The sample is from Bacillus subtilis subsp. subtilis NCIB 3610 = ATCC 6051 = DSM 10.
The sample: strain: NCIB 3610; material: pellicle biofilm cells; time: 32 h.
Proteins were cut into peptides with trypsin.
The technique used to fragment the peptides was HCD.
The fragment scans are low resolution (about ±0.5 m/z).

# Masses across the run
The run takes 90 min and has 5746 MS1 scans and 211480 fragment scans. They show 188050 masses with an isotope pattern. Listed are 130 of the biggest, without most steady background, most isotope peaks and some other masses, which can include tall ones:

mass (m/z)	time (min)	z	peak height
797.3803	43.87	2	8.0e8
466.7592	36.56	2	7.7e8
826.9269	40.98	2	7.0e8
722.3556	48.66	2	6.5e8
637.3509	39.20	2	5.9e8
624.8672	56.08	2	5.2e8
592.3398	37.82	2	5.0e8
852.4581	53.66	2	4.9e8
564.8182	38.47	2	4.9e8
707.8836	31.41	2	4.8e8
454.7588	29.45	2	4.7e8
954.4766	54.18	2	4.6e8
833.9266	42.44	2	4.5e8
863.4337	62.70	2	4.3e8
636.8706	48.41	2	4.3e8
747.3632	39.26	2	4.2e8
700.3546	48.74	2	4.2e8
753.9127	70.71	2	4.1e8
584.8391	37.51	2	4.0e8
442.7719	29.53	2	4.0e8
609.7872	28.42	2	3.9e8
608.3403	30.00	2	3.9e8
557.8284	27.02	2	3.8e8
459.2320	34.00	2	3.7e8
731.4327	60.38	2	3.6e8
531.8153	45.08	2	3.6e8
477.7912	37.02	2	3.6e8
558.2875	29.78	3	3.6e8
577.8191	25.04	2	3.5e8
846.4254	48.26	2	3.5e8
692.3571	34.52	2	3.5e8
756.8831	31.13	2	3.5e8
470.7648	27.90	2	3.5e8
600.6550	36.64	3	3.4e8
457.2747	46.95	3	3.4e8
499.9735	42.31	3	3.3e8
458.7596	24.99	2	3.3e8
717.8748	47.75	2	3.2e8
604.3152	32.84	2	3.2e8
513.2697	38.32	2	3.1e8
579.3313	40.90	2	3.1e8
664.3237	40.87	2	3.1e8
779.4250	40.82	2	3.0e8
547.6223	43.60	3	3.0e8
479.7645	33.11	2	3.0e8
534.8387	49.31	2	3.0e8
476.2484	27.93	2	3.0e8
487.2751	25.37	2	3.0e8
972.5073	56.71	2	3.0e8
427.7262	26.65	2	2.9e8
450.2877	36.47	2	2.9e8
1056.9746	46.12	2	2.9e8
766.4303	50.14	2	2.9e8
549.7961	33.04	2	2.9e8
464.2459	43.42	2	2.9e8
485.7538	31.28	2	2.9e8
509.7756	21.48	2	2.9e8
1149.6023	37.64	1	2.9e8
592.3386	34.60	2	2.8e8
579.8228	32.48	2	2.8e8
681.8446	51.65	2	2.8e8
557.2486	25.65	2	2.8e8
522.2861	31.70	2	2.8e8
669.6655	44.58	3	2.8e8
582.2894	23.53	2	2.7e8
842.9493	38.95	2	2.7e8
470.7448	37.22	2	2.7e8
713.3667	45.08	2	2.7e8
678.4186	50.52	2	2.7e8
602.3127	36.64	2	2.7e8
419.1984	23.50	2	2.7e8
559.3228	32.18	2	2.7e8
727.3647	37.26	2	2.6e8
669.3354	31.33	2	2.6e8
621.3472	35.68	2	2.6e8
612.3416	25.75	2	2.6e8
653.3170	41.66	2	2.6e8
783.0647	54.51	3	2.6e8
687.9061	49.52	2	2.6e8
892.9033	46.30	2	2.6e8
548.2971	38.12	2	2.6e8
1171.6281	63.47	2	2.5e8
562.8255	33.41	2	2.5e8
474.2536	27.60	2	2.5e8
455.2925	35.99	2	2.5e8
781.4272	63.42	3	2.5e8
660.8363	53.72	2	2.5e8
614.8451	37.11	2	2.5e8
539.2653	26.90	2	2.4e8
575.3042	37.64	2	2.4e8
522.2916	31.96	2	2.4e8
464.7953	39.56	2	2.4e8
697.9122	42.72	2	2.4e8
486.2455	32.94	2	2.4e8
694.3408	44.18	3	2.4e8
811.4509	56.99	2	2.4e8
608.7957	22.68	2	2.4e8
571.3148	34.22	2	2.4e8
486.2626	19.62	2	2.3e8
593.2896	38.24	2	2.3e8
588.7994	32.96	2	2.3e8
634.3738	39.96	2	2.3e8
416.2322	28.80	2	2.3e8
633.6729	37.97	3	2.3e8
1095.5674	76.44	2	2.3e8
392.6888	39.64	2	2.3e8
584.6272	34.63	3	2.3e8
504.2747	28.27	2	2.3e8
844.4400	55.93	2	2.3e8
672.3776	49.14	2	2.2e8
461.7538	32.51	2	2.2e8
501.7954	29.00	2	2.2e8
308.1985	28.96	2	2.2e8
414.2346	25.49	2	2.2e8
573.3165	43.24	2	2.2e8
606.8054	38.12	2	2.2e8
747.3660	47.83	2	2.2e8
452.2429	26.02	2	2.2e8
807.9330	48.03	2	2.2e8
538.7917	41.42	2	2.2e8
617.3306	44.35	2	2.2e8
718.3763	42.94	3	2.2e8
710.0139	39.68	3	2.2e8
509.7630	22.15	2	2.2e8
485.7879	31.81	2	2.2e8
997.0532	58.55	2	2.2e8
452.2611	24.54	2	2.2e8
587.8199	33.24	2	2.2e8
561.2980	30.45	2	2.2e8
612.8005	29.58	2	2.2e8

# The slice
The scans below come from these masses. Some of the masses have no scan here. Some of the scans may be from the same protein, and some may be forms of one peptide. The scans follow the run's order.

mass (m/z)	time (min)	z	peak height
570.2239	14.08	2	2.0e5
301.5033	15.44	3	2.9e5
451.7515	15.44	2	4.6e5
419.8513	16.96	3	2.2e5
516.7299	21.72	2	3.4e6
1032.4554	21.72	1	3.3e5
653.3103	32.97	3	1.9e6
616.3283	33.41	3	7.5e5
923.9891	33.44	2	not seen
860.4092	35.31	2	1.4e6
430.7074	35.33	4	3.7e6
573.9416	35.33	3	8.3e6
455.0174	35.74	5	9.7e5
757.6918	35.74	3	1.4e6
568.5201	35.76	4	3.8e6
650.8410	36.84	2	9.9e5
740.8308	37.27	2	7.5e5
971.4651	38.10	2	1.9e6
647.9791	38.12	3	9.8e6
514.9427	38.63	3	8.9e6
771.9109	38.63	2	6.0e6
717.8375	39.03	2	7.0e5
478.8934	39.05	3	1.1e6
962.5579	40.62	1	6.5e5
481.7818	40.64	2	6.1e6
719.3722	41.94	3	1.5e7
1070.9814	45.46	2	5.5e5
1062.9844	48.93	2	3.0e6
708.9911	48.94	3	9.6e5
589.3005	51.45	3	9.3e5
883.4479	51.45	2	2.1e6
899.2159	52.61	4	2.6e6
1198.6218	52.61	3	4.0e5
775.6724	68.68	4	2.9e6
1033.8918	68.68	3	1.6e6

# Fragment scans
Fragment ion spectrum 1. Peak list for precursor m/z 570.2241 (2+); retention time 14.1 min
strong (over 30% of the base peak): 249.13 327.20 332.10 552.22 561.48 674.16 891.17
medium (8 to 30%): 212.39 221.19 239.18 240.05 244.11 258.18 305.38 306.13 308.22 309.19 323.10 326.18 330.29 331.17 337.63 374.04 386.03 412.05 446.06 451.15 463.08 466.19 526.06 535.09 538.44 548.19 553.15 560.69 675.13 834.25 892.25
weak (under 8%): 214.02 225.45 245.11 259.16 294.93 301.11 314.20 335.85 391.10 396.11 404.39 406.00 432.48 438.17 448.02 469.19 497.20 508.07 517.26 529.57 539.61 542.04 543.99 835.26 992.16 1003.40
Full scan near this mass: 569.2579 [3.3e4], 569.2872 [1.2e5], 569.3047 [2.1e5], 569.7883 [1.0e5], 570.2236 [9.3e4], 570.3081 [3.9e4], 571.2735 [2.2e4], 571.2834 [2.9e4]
Peptide matches: {"M(ox)TGC(cam)PNGC(cam)AR": "confident"}
From: Sulfite reductase [NADPH] hemoprotein beta-component (cysI, O32213)
Peak assignments:
mz,ion
674.16,y6
561.48,prec-H2O²⁺
891.17,y8
249.13,b2
675.13,y6 M+1
834.25,y7
466.19,b4
892.25,y8 M+1
221.19,a2
446.06,y4-NH3 or y8²⁺
463.08,y4
337.63,y6²⁺
835.26,y7 M+1
448.02,b4-H2O
406.00,y3
438.17,a4

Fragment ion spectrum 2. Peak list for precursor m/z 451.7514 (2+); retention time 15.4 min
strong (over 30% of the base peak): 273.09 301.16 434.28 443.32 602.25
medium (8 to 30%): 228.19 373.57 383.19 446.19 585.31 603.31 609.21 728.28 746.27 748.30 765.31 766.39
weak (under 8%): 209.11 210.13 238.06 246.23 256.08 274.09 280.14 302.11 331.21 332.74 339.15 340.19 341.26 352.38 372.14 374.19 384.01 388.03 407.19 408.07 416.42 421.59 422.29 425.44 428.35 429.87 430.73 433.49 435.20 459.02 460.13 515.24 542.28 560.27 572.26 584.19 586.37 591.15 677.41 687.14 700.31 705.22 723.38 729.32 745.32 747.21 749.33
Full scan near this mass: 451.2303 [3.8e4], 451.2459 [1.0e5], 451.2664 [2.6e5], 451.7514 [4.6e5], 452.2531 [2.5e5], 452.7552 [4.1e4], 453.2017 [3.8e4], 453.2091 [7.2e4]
Peptide matches: {"HYSALRR": "confident"}
From: Sulfite reductase [NADPH] hemoprotein beta-component (cysI, O32213)
Peak assignments:
mz,ion
273.09,a2
301.16,b2
602.25,y5
765.31,y6
728.28,b6
585.31,y5-NH3
748.30,y6-NH3
603.31,y5 M+1
383.19,y6²⁺
766.39,y6 M+1
331.21,y2
729.32,b6 M+1
388.03,b3
515.24,y4
572.26,b5
749.33,y6-NH3 M+1
459.02,b4
586.37,y5-NH3 M+1

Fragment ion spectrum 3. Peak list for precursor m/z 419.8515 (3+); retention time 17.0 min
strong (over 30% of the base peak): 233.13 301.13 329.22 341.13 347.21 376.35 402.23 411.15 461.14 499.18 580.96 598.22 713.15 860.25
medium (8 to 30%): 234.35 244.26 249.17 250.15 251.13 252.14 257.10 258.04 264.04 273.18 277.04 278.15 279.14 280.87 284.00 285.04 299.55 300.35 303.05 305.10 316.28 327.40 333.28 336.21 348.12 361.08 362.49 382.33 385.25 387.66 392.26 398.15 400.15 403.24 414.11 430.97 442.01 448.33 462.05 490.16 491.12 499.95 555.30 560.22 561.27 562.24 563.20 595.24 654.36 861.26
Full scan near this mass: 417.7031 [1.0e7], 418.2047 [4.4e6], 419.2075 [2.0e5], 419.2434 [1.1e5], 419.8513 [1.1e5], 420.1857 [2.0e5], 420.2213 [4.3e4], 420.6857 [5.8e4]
Peptide matches: {"PYHFDHNGDR": "confident"}
From: Sulfite reductase [NADPH] hemoprotein beta-component (cysI, O32213)
Peak assignments:
mz,ion
499.18,y8²⁺
233.13,a2
860.25,y7
598.22,y5
461.14,y4
580.96,y9²⁺
347.21,y3
713.15,y6
299.55,y5²⁺
861.26,y7 M+1
430.97,y7²⁺
414.11,prec-H2O³⁺
398.15,b3
462.05,y4 M+1
273.18,b4²⁺ or y2-NH3

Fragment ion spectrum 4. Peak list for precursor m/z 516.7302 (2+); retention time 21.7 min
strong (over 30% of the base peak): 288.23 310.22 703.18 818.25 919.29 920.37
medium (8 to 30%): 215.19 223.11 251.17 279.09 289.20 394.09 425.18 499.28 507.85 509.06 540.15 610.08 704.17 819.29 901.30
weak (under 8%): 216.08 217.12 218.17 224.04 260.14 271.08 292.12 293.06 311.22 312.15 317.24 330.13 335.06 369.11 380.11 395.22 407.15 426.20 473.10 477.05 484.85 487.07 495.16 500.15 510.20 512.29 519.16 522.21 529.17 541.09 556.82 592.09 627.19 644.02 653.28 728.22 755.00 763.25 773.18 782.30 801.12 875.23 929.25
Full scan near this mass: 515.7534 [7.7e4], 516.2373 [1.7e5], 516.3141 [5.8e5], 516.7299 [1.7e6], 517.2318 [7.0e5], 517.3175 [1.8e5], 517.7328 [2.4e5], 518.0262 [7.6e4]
Peptide matches: {"ITDYDDYK": "confident"}
From: Sulfite reductase [NADPH] hemoprotein beta-component (cysI, O32213)
Peak assignments:
mz,ion
919.29,y7
818.25,y6
310.22,y2
703.18,y5
920.37,y7 M+1
215.19,b2
819.29,y6 M+1
425.18,y3
540.15,y4
704.17,y5 M+1
507.85,prec-H2O²⁺
901.30,y7-H2O
426.20,y3 M+1
330.13,b3
292.12,y2-H2O
541.09,y4 M+1
407.15,y3-H2O
522.21,y4-H2O

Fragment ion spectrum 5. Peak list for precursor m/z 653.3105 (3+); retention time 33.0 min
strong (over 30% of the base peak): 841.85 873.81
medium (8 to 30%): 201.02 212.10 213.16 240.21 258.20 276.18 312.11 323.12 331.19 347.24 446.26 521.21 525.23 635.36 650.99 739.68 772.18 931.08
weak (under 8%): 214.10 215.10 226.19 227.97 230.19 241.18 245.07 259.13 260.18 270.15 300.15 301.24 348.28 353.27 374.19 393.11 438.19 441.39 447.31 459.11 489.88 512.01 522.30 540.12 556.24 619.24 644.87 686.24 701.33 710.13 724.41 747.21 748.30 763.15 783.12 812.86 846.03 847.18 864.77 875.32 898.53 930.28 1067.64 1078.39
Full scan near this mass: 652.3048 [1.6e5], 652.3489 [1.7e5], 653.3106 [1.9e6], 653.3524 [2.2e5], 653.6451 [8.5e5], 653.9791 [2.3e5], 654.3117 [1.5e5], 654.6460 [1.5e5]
Peptide matches: {"VIGFC(cam)RPEQM(ox)YDVAEK": "probable"}
From: Sulfite reductase [NADPH] hemoprotein beta-component (cysI, O32213)
Peak assignments:
mz,ion
873.81,y14²⁺
841.85,b14²⁺
213.16,b2
347.24,y3
446.26,y4
276.18,y2
258.20,y2-H2O
447.31,y4 M+1
270.15,b3
724.41,y6

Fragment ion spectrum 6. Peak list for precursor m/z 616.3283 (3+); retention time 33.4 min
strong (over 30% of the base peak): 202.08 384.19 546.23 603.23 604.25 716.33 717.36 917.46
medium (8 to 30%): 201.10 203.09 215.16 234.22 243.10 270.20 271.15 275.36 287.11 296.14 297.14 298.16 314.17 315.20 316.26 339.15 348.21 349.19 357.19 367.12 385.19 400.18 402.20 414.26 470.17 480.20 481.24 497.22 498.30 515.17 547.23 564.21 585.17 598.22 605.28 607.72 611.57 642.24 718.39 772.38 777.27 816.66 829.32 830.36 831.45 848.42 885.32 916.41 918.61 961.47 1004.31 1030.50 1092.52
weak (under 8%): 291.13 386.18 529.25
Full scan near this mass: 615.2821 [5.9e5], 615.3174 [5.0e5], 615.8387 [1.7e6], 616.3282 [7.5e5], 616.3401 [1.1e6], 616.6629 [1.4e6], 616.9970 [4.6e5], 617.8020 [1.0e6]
Peptide matches: {"LTANQNLMIANVSSDKK": "confident"}
From: Sulfite reductase [NADPH] hemoprotein beta-component (cysI, O32213)
Peak assignments:
mz,ion
603.23,y11²⁺
848.42,y8
564.21,y5
961.47,y9
275.36,y2
777.27,y7
1092.52,y10
215.16,b2
642.24,b6
400.18,b4
481.24,y9²⁺

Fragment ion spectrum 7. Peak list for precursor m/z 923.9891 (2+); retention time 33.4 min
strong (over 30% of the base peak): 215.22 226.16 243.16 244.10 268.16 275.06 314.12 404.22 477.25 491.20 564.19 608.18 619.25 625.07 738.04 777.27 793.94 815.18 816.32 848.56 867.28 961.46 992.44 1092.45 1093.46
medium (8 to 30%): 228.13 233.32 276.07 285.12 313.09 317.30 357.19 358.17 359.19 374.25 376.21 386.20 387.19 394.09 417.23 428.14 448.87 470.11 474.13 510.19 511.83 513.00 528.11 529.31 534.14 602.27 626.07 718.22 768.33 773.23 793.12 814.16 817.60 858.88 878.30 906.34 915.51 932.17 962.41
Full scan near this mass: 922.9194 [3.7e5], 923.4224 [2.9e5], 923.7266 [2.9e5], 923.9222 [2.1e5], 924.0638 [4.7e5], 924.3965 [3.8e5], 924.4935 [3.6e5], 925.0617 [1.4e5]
The same neutral mass as scan 6, in a different charge state and at about the same time. Recurring here: scan 6's b2, y2, y5, y7, y8, y9 and y10.
Peptide matches: {"LTANQNLMIANVSSDKK": "confident"}
From: Sulfite reductase [NADPH] hemoprotein beta-component (cysI, O32213)
Peak assignments:
mz,ion
848.56,y8
564.19,y5
1092.45,y10
961.46,y9
215.22,b2
777.27,y7
275.06,y2
268.16,b3-H2O
867.28,y16²⁺
1093.46,y10 M+1
477.25,y4
962.41,y9 M+1
510.19,b5-H2O
528.11,b5

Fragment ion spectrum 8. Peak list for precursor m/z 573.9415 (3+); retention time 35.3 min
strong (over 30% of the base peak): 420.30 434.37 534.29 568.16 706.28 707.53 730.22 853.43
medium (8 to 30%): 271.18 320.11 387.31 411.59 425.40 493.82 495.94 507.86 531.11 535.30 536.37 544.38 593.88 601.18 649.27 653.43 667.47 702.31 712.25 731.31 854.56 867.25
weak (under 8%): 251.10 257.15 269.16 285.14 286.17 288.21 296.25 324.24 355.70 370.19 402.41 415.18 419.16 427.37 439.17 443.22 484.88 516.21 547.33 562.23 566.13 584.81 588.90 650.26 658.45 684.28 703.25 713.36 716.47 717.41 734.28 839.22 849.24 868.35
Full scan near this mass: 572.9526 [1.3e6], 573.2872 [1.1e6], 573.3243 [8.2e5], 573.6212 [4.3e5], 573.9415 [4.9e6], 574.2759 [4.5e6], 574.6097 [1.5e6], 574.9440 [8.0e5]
Peptide matches: {"EREEGEHFGDFVIR": "confident"}
From: Sulfite reductase [NADPH] hemoprotein beta-component (cysI, O32213)
Peak assignments:
mz,ion
730.22,b6
706.28,y6
434.37,b7²⁺
853.43,y7
534.29,y4
568.16,prec-H2O³⁺
854.56,y7 M+1
593.88,b10²⁺
731.31,b6 M+1
495.94,y8²⁺
867.25,b7
601.18,b5
507.86,b8²⁺
649.27,y5
667.47,b11²⁺
531.11,y13³⁺
535.30,y4 M+1
712.25,b6-H2O
653.43,y11²⁺
271.18,y2-NH3
868.35,b7 M+1
288.21,y2
588.90,y10²⁺
286.17,b2
415.18,b3
370.19,y3-NH3
713.36,b6-H2O M+1
650.26,y5 M+1
849.24,b7-H2O

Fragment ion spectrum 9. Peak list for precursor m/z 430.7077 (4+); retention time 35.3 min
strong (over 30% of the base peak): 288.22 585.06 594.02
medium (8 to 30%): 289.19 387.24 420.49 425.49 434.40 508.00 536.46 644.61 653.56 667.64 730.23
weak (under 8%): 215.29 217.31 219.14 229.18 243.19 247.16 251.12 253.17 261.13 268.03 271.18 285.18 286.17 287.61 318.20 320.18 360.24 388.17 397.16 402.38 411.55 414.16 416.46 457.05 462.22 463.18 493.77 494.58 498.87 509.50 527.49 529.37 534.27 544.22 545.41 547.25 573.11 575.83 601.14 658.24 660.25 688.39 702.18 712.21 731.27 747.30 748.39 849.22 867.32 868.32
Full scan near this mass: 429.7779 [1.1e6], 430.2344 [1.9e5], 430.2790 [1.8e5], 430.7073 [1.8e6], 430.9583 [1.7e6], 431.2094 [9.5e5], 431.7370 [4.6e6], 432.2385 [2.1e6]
Same neutral mass as scan 8, at another charge and at about the same time. Recurring here: that scan's b7, b7²⁺, b8²⁺, b10²⁺, b11²⁺, y2, y4 and y11²⁺.
Peptide matches: {"EREEGEHFGDFVIR": "confident"}
From: Sulfite reductase [NADPH] hemoprotein beta-component (cysI, O32213)
Peak assignments:
mz,ion
594.02,b10²⁺
288.22,y2
585.06,b10-H2O²⁺ or b10-NH3²⁺
434.40,b7²⁺
387.24,y3
653.56,y11²⁺
730.23,b6
667.64,b11²⁺
425.49,b7-H2O²⁺ or b7-NH3²⁺
536.46,b9²⁺
508.00,b8²⁺
644.61,y11-H2O²⁺ or y11-NH3²⁺
271.18,y2-NH3
388.17,y3 M+1
867.32,b7
731.27,b6 M+1
397.16,b3-H2O
688.39,y6-H2O
534.27,y4
868.32,b7 M+1
286.17,b2
544.22,b4
601.14,b5

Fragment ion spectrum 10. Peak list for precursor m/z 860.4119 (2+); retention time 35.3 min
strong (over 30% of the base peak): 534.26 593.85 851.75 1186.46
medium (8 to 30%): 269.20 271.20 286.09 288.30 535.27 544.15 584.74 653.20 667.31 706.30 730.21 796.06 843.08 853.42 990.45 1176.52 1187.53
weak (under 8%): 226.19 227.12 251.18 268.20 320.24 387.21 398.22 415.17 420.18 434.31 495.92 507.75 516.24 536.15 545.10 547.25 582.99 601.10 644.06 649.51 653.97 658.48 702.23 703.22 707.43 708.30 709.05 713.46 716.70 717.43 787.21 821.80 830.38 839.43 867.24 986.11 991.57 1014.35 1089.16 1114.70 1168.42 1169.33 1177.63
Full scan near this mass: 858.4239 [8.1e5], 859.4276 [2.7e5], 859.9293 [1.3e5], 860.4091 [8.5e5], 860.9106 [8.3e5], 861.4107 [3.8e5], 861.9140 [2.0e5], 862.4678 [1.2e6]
The same neutral mass as scan 8, at another charge and at about the same time. Shared peaks include that scan's b7, b10²⁺, b11²⁺, y2, y4, y6, y7 and y11²⁺.
Peptide matches: {"EREEGEHFGDFVIR": "confident"}
From: Sulfite reductase [NADPH] hemoprotein beta-component (cysI, O32213)
Peak assignments:
mz,ion
851.75,prec-H2O²⁺
534.26,y4
1186.46,b10
593.85,b10²⁺
796.06,y13²⁺
667.31,b11²⁺
990.45,y8
853.42,y7
269.20,b2-NH3
730.21,b6
1176.52,y10
1187.53,b10 M+1
544.15,b4
653.20,y11²⁺
706.30,y6
271.20,y2-NH3
535.27,y4 M+1
286.09,b2
288.30,y2
1177.63,y10 M+1
707.43,y6 M+1
415.17,b3
867.24,b7
1168.42,b10-H2O
991.57,y8 M+1
702.23,a6
601.10,b5
545.10,b4 M+1
398.22,b3-NH3
268.20,b2-H2O
1014.35,b8

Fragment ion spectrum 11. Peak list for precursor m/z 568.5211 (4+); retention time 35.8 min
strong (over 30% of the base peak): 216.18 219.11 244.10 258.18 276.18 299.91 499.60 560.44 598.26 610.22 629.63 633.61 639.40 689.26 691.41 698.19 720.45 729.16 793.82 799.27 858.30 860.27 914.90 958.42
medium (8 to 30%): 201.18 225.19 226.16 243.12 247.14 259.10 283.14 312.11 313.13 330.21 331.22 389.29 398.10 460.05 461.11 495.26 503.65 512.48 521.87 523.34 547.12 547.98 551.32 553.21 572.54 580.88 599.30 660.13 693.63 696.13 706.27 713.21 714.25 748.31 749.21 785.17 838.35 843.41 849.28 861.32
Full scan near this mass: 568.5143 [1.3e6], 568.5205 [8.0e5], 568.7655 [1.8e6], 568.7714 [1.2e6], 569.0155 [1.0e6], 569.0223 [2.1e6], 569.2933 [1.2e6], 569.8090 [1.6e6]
Against scan 3, the neutral mass is about 1013.52 Da heavier. Shared peaks include scan 3's y4, y5, y6, y7 and y9²⁺.
Peptide matches: {"LGWSLEEAKPYHFDHNGDR": "confident"}
From: Sulfite reductase [NADPH] hemoprotein beta-component (cysI, O32213)
Peak assignments:
mz,ion
629.63,y10²⁺
958.42,y16²⁺
858.30,y14²⁺
598.26,y5
793.82,y13²⁺
729.16,y12²⁺
610.22,y15³⁺
914.90,y15²⁺
860.27,y7
572.54,y14³⁺ or y9-NH3²⁺
693.63,y11²⁺
713.21,y6
843.41,y7-NH3
330.21,y3-NH3
706.27,b12²⁺
599.30,y5 M+1
580.88,y9²⁺
461.11,y4
714.25,y6 M+1
861.32,y7 M+1

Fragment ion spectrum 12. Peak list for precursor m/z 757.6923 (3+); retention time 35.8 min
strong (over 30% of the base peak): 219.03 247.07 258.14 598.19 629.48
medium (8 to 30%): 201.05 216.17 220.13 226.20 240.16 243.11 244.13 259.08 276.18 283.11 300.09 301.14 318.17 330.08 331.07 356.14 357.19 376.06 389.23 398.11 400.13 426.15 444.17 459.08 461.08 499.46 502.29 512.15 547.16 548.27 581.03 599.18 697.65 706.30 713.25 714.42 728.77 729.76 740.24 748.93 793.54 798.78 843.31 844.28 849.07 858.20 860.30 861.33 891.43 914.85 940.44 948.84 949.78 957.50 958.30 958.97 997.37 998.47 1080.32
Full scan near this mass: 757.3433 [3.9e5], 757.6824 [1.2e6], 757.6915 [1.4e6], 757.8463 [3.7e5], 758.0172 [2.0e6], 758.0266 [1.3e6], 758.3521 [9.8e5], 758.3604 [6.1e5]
Same neutral mass as scan 11, in a different charge state and at about the same time. Recurring here: that scan's y4, y5, y6, y7, y10²⁺, y12²⁺, y13²⁺ and y15²⁺.
Peptide matches: {"LGWSLEEAKPYHFDHNGDR": "confident"}
From: Sulfite reductase [NADPH] hemoprotein beta-component (cysI, O32213)
Peak assignments:
mz,ion
598.19,y5
629.48,y10²⁺
914.85,y15²⁺
860.30,y7
713.25,y6
599.18,y5 M+1
330.08,y3-NH3
997.37,y8
793.54,y13²⁺
444.17,b4
843.31,y7-NH3
426.15,b4-H2O
706.30,b12²⁺
998.47,y8 M+1
714.42,y6 M+1
861.33,y7 M+1
728.77,y12²⁺
461.08,y4

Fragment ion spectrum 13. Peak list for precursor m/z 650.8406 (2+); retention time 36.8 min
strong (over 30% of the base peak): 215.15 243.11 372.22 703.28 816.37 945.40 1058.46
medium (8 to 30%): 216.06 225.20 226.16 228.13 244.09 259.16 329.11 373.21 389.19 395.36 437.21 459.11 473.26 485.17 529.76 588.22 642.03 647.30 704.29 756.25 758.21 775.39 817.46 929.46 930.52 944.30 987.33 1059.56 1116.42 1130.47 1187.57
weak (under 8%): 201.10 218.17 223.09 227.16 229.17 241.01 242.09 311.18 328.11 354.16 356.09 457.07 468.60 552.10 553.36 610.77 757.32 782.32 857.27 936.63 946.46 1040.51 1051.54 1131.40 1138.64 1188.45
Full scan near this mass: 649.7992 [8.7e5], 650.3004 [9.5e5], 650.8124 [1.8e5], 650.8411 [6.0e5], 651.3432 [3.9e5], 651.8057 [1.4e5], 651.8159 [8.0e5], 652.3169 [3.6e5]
Peptide matches: {"IEEIIDENGLR": "confident"}
From: Sulfite reductase [NADPH] hemoprotein beta-component (cysI, O32213)
Peak assignments:
mz,ion
215.15,a2
243.11,b2
816.37,y7
1058.46,y9
372.22,b3
703.28,y6
929.46,y8
1059.56,y9 M+1
588.22,y5
529.76,y9²⁺
642.03,prec-H2O²⁺
817.46,y7 M+1
485.17,b4
1187.57,y10
704.29,y6 M+1
459.11,y4
225.20,b2-H2O
373.21,b3 M+1
930.52,y8 M+1
1040.51,y9-H2O
354.16,b3-H2O
1188.45,y10 M+1
328.11,y3-NH3

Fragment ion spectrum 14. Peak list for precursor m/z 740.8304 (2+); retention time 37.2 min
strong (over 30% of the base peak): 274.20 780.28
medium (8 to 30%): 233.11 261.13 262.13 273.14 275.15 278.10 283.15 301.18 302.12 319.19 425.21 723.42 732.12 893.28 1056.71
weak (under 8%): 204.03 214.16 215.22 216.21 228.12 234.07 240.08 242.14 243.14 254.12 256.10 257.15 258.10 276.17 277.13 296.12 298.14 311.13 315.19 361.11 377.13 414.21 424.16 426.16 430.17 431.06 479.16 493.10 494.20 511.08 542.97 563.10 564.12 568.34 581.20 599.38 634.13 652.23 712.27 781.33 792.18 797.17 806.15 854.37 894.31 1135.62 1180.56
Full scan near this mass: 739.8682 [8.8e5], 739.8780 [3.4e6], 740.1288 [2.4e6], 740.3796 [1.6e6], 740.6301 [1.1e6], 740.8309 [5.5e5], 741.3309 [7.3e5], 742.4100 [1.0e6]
Peptide matches: {"YNM(ox)YLGAAFDGSR": "confident"}
From: Sulfite reductase [NADPH] hemoprotein beta-component (cysI, O32213)
Peak assignments:
mz,ion
780.28,y8
319.19,y3
1056.71,y10
301.18,y3-H2O
425.21,b3
893.28,y9
723.42,y7
278.10,b2
262.13,y2
261.13,b2-NH3
732.12,prec-H2O²⁺
894.31,y9 M+1
781.33,y8 M+1
581.20,y5
652.23,y6
426.16,b3 M+1

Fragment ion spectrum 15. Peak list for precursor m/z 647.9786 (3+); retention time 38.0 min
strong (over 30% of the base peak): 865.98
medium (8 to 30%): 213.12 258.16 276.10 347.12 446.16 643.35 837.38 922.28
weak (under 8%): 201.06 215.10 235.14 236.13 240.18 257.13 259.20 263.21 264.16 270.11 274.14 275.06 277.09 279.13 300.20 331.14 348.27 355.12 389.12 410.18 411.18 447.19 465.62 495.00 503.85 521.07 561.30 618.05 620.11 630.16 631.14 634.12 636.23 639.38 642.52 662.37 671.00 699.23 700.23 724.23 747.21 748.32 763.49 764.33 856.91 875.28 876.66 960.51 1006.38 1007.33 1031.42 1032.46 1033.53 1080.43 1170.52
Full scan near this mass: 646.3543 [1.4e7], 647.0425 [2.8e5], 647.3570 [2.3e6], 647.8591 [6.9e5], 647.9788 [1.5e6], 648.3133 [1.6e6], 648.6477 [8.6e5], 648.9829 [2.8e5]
Relative to scan 5, the neutral mass is about 16.00 Da lighter. Shared peaks include scan 5's b2, b3, y2, y3, y4 and y6.
Peptide matches: {"VIGFC(cam)RPEQMYDVAEK": "confident"}
From: Sulfite reductase [NADPH] hemoprotein beta-component (cysI, O32213)
Peak assignments:
mz,ion
347.12,y3
258.16,y2-H2O
213.12,b2
276.10,y2
446.16,y4
922.28,y15²⁺
763.49,y12²⁺
561.30,y5
270.11,b3
724.23,y6

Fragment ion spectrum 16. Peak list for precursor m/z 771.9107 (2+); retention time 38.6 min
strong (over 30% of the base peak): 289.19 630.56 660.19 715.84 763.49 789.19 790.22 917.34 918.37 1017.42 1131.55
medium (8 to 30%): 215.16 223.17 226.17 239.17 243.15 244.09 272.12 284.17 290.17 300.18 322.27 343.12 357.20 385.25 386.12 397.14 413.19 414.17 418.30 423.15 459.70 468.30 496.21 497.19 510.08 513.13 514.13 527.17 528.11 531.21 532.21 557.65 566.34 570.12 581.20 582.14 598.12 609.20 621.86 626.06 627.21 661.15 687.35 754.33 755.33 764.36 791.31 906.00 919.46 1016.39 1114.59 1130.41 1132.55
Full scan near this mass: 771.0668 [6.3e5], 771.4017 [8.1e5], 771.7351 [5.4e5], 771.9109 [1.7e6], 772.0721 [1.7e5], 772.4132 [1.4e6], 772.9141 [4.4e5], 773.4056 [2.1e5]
Peptide matches: {"LGLENVKEELENR": "confident"}
From: Sulfite reductase [NADPH] hemoprotein beta-component (cysI, O32213)
Peak assignments:
mz,ion
917.34,y7
789.19,y6
289.19,y2
715.84,y12²⁺
630.56,y10²⁺
660.19,y5
531.21,y4
284.17,b3
626.06,b6
1016.39,y8
1130.41,y9
754.33,b7
272.12,y2-NH3
532.21,y4 M+1
418.30,y3
527.17,b5
413.19,b4
514.13,y4-NH3
385.25,a4
510.08,b5-NH3
513.13,y4-H2O
627.21,b6 M+1
609.20,b6-NH3

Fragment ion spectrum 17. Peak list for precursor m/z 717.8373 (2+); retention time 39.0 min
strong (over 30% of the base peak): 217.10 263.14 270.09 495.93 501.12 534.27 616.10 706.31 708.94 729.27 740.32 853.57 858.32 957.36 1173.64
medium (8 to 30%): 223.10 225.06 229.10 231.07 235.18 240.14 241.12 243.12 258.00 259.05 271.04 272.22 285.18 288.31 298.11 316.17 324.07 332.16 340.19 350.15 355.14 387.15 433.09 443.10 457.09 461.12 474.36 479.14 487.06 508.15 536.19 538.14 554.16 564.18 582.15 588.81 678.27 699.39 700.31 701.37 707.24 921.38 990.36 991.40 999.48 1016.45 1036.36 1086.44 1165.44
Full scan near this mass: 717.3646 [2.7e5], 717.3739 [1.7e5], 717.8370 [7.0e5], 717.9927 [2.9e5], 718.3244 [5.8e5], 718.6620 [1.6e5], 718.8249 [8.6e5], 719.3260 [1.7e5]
Compared with scan 9, the neutral mass is about 285.14 Da lighter. The peaks in common include scan 9's y3 and y4. Moved by the same mass: scan 9's b4 to 259.05 (b2 here), b5 to 316.17 (b3 here), b7 to 582.15 (b5 here).
Peptide matches: {"EEGEHFGDFVIR": "confident"}
From: Sulfite reductase [NADPH] hemoprotein beta-component (cysI, O32213)
Peak assignments:
mz,ion
853.57,y7
708.94,prec-H2O²⁺
706.31,y6
495.93,y8²⁺
534.27,y4
270.09,y2-H2O
729.27,b6
588.81,y10²⁺
241.12,b2-H2O
564.18,b5-H2O
990.36,y8
707.24,y6 M+1
554.16,a5
316.17,b3
259.05,b2
582.15,b5
298.11,b3-H2O
991.40,y8 M+1
231.07,a2
387.15,y3

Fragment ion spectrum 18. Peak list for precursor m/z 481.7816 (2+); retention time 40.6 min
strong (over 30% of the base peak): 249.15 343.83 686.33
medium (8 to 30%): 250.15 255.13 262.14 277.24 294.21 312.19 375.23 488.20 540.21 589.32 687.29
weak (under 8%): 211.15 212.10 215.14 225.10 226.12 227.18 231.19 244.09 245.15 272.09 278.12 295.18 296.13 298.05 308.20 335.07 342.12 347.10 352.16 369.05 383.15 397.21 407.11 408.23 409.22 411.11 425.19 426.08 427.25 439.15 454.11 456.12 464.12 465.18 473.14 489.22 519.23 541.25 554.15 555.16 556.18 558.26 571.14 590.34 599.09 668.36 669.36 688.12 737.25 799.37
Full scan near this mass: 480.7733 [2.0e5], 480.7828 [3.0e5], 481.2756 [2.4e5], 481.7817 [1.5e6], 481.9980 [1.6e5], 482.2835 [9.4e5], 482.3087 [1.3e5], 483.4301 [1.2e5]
Peptide matches: {"YLPTLLDK": "confident"}
From: Sulfite reductase [NADPH] hemoprotein beta-component (cysI, O32213)
Peak assignments:
mz,ion
686.33,y6
249.15,a2
343.83,y6²⁺
687.29,y6 M+1
277.24,b2
589.32,y5
375.23,y3
488.20,y4
262.14,y2
668.36,y6-H2O
590.34,y5 M+1
489.22,y4 M+1
244.09,y2-H2O

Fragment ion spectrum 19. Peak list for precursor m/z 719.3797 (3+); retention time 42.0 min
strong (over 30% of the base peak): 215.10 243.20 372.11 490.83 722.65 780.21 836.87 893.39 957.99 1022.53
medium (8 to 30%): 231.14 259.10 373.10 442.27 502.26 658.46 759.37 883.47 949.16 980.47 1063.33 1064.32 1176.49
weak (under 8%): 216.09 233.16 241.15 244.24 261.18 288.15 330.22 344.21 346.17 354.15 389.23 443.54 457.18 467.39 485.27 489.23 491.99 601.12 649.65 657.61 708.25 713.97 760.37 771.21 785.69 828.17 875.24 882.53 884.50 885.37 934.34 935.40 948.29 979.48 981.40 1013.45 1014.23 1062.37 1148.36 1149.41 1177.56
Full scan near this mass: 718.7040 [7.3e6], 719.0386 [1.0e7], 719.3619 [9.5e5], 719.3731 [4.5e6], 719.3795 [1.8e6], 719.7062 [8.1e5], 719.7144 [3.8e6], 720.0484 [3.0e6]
Peptide matches: {"IEEIIDENGLRDQEITIR": "confident"}
From: Sulfite reductase [NADPH] hemoprotein beta-component (cysI, O32213)
Peak assignments:
mz,ion
957.99,y16²⁺
836.87,y14²⁺
780.21,y13²⁺
243.20,b2 or b4²⁺
215.10,a2
893.39,y15²⁺
722.65,y12²⁺
372.11,b3
759.37,y6
502.26,y4
373.10,b3 M+1
354.15,b3-H2O
389.23,y3
760.37,y6 M+1
288.15,y2
457.18,a4
344.21,a3

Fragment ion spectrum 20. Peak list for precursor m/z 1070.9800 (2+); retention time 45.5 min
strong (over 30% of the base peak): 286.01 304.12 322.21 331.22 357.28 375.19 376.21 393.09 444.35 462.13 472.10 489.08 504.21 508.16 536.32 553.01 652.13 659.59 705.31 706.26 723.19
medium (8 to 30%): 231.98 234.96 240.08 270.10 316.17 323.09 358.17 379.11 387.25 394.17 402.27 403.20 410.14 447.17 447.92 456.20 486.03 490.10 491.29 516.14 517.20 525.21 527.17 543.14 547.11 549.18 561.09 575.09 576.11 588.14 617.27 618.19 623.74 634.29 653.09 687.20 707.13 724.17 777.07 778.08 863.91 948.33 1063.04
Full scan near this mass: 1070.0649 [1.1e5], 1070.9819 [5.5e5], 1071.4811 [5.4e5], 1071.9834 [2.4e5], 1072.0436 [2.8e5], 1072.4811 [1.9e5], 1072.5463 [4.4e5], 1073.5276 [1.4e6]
Peptide matches: {"SSM(ox)AC(cam)VALPTC(cam)GLAMAEAER": "confident"}
From: Sulfite reductase [NADPH] hemoprotein beta-component (cysI, O32213)
Peak assignments:
mz,ion
393.09,b4
375.19,y3
723.19,b7
553.01,b5
652.13,b6
504.21,y4
705.31,b7-H2O
304.12,y2
575.09,y5
724.17,b7 M+1
525.21,a5
394.17,b4 M+1
653.09,b6 M+1

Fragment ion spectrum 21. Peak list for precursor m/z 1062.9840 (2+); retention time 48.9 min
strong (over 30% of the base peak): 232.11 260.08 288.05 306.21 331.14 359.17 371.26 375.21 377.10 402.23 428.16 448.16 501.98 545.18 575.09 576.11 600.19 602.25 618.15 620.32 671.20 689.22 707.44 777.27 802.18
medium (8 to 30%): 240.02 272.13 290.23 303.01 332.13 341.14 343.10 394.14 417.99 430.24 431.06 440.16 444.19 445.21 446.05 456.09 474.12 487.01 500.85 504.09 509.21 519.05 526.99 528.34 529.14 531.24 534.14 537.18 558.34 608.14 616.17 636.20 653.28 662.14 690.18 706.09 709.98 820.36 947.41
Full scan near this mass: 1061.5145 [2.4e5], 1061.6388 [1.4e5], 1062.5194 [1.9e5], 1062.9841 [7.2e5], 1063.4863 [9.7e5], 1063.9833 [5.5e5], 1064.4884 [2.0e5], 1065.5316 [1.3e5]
Against scan 20, the neutral mass is about 15.99 Da lighter. Shared peaks include scan 20's y3, y4 and y5. Moved by the same mass: scan 20's b4 to 377.10, b5 to 537.18, b6 to 636.20, b7 to 707.44.
Peptide matches: {"SSMAC(cam)VALPTC(cam)GLAMAEAER": "confident"}
From: Sulfite reductase [NADPH] hemoprotein beta-component (cysI, O32213)
Peak assignments:
mz,ion
375.21,y3
707.44,b7
377.10,b4
359.17,b4-H2O
306.21,b3
288.05,b3-H2O
689.22,b7-H2O
618.15,b6-H2O
777.27,y7
575.09,y5
519.05,b5-H2O
947.41,y9
504.09,y4
690.18,b7-H2O M+1
608.14,a6
509.21,a5
537.18,b5
653.28,y12²⁺
820.36,b8
709.98,y13²⁺
636.20,b6

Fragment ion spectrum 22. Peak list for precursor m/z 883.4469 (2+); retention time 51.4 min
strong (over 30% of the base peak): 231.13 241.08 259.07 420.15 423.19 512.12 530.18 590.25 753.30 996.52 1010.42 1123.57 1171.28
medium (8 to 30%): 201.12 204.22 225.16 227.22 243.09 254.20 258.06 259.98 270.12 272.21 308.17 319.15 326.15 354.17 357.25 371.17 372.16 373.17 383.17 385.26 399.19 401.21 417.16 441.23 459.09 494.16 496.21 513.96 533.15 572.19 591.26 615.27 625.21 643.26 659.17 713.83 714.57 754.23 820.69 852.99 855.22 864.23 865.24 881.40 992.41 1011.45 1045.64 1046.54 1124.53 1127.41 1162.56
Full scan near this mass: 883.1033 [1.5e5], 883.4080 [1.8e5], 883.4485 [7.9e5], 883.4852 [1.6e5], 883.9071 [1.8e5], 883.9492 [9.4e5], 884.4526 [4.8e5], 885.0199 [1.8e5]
Peptide matches: {"EEISALIEQYGLTDGK": "confident"}
From: Sulfite reductase [NADPH] hemoprotein beta-component (cysI, O32213)
Peak assignments:
mz,ion
259.07,b2
1123.57,y10
1010.42,y9
590.25,y6
753.30,y7
420.15,y4
512.12,b5-H2O
530.18,b5
231.13,a2
241.08,b2-H2O
441.23,b4-H2O or y8²⁺
533.15,y5
204.22,y2
625.21,b6-H2O
372.16,b3
1011.45,y9 M+1
1124.53,y10 M+1
354.17,b3-H2O
643.26,b6
591.26,y6 M+1
881.40,y8
992.41,y9-H2O
319.15,y3
754.23,y7 M+1
615.27,a6
459.09,b4

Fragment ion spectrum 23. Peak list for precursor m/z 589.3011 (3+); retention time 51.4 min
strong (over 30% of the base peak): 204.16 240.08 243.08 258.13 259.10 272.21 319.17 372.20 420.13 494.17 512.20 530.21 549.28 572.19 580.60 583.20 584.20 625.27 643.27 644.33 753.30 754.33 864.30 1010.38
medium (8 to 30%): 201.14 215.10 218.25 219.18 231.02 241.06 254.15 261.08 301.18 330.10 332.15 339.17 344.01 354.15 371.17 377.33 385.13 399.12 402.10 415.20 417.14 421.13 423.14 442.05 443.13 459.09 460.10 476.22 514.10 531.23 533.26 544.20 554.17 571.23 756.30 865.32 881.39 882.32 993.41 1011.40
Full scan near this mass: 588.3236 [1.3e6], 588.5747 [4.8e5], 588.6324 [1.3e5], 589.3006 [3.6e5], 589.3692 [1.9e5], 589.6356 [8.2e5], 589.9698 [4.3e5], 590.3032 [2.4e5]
The same neutral mass as scan 22, at another charge and at about the same time. Recurring here: scan 22's b6, y2, y3, y4, y5, y7, y8 and y9.
Peptide matches: {"EEISALIEQYGLTDGK": "confident"}
From: Sulfite reductase [NADPH] hemoprotein beta-component (cysI, O32213)
Peak assignments:
mz,ion
753.30,y7
583.20,prec-H2O³⁺
420.13,y4
643.27,b6
204.16,y2
512.20,b5-H2O
259.10,b2
319.17,y3
372.20,b3
530.21,b5
1010.38,y9
625.27,b6-H2O
443.13,b8²⁺
533.26,y5
231.02,a2
881.39,y8
354.15,b3-H2O
421.13,y4 M+1
1011.40,y9 M+1
756.30,b7
377.33,y7²⁺
993.41,y9-NH3
459.09,b4
531.23,b5 M+1

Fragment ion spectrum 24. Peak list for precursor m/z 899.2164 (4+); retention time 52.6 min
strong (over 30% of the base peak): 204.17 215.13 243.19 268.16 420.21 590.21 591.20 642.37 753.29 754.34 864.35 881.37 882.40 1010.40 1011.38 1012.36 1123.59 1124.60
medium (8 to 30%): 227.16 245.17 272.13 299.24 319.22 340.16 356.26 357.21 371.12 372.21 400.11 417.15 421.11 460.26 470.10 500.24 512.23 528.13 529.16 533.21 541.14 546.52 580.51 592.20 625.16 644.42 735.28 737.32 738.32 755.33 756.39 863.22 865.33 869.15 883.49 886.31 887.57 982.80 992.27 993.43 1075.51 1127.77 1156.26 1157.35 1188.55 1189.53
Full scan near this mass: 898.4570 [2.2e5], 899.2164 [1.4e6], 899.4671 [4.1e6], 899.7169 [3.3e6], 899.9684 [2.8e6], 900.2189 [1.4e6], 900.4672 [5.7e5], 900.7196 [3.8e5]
Against scan 6, the neutral mass is about 1746.87 Da heavier. Shared peaks include scan 6's b2, b4 and b6.
Peptide matches: {"LTANQNLMIANVSSDKKEEISALIEQYGLTDGK": "confident"}
From: Sulfite reductase [NADPH] hemoprotein beta-component (cysI, O32213)
Peak assignments:
mz,ion
590.21,y6
1010.40,y9
753.29,y7
1011.38,y9 M+1
1123.59,y10
420.21,y4
215.13,b2
204.17,y2
754.34,y7 M+1
881.37,y8
591.20,y6 M+1
1124.60,y10 M+1
642.37,b6
268.16,b3-H2O
319.22,y3
738.32,b7-NH3
421.11,y4 M+1
993.43,y9-NH3
528.13,b5
886.31,b8
533.21,y5
737.32,b7-H2O
1156.26,y21²⁺
500.24,a5 or b9²⁺
735.28,y7-H2O
400.11,b4

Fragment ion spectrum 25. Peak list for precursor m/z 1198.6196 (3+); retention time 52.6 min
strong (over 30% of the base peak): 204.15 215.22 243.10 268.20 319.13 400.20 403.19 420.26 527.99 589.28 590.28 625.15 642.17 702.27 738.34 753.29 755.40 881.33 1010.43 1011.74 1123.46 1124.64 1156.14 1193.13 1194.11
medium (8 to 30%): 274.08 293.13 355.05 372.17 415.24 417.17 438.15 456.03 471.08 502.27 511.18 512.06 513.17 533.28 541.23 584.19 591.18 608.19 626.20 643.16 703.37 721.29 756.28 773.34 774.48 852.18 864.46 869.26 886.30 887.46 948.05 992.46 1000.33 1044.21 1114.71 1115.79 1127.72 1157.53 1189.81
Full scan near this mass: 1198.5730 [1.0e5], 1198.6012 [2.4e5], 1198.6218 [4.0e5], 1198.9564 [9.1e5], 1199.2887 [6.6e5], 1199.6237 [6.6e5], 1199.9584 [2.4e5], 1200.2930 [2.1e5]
Same neutral mass as scan 24, in a different charge state and at about the same time. The peaks in common include that scan's y4, y5, y6, y7, y8, y9, y10 and y21²⁺.
Peptide matches: {"LTANQNLMIANVSSDKKEEISALIEQYGLTDGK": "confident"}
From: Sulfite reductase [NADPH] hemoprotein beta-component (cysI, O32213)
Peak assignments:
mz,ion
590.28,y6
1011.74,y18²⁺
1010.43,y9
420.26,y4
204.15,y2
1123.46,y10
753.29,y7
755.40,b7
1156.14,y21²⁺
1124.64,y10 M+1
642.17,b6
319.13,y3
215.22,b2
400.20,b4
881.33,y8
591.18,y6 M+1
886.30,b8
756.28,b7 M+1
533.28,y5
864.46,y8-NH3
372.17,a4
511.18,b5-NH3
992.46,y9-H2O
1044.21,b19²⁺
887.46,b8 M+1

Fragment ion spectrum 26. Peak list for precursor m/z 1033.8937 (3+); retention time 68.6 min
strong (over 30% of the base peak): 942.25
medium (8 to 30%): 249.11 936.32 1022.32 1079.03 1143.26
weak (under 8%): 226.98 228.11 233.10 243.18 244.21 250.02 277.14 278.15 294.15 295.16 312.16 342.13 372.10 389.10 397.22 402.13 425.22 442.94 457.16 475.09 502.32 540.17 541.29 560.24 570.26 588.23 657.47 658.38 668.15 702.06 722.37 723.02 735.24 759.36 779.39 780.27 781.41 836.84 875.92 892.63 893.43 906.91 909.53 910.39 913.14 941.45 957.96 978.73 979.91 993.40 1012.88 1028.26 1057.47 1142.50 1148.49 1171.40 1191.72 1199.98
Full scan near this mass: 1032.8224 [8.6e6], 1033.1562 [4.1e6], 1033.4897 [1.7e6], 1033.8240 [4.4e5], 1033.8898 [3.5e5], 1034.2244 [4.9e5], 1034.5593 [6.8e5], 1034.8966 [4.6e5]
Relative to scan 19, this peptide measures about 943.54 Da heavier. Shared peaks include that scan's y4, y6 and y12²⁺.
Peptide matches: {"YLPTLLDKIEEIIDENGLRDQEITIR": "confident"}
From: Sulfite reductase [NADPH] hemoprotein beta-component (cysI, O32213)
Peak assignments:
mz,ion
942.25,y24³⁺ or b16-NH3²⁺
1079.03,y18²⁺
249.11,a2
1022.32,y17²⁺
936.32,y24-NH3³⁺ or y24-H2O³⁺
277.14,b2
722.37,y12²⁺
1142.50,y19²⁺
875.92,y22³⁺
1199.98,y20²⁺
759.36,y6
588.23,b5
502.32,y4
570.26,b5-H2O

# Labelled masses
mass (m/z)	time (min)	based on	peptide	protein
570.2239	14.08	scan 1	M(ox)TGC(cam)PNGC(cam)AR	cysI
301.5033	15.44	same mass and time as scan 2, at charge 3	HYSALRR	cysI
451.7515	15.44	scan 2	HYSALRR	cysI
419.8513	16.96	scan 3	PYHFDHNGDR	cysI
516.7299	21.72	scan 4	ITDYDDYK	cysI
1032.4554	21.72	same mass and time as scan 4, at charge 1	ITDYDDYK	cysI
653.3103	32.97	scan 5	VIGFC(cam)RPEQM(ox)YDVAEK	cysI
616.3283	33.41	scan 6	LTANQNLMIANVSSDKK	cysI
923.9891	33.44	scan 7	LTANQNLMIANVSSDKK	cysI
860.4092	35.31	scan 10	EREEGEHFGDFVIR	cysI
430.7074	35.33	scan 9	EREEGEHFGDFVIR	cysI
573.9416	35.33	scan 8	EREEGEHFGDFVIR	cysI
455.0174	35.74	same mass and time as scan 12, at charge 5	LGWSLEEAKPYHFDHNGDR	cysI
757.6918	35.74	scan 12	LGWSLEEAKPYHFDHNGDR	cysI
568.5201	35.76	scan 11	LGWSLEEAKPYHFDHNGDR	cysI
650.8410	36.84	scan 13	IEEIIDENGLR	cysI
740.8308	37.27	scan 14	YNM(ox)YLGAAFDGSR	cysI
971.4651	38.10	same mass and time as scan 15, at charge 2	VIGFC(cam)RPEQMYDVAEK	cysI
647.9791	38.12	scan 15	VIGFC(cam)RPEQMYDVAEK	cysI
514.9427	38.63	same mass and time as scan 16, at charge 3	LGLENVKEELENR	cysI
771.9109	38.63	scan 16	LGLENVKEELENR	cysI
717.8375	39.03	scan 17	EEGEHFGDFVIR	cysI
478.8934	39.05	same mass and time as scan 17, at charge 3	EEGEHFGDFVIR	cysI
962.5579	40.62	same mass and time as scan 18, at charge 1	YLPTLLDK	cysI
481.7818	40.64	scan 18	YLPTLLDK	cysI
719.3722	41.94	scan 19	IEEIIDENGLRDQEITIR	cysI
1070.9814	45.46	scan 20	SSM(ox)AC(cam)VALPTC(cam)GLAMAEAER	cysI
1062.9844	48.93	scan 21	SSMAC(cam)VALPTC(cam)GLAMAEAER	cysI
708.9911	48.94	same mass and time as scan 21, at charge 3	SSMAC(cam)VALPTC(cam)GLAMAEAER	cysI
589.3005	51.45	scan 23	EEISALIEQYGLTDGK	cysI
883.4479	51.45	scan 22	EEISALIEQYGLTDGK	cysI
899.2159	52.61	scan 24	LTANQNLMIANVSSDKKEEISALIEQYGLTDGK	cysI
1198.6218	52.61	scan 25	LTANQNLMIANVSSDKKEEISALIEQYGLTDGK	cysI
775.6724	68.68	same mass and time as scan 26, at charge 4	YLPTLLDKIEEIIDENGLRDQEITIR	cysI
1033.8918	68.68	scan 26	YLPTLLDKIEEIIDENGLRDQEITIR	cysI

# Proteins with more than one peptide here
- Scans 1, 2, 3, 4, 5, 6, 7, 8, 9, 10, 11, 12, 13, 14, 15, 16, 17, 18, 19, 20, 21, 22, 23, 24, 25 and 26: 18 peptides of Sulfite reductase [NADPH] hemoprotein beta-component (cysI, O32213). These scans cover residues 273-288, 314-345, 367-374, 392-487, 503-515 and 543-556 of its 571 residues.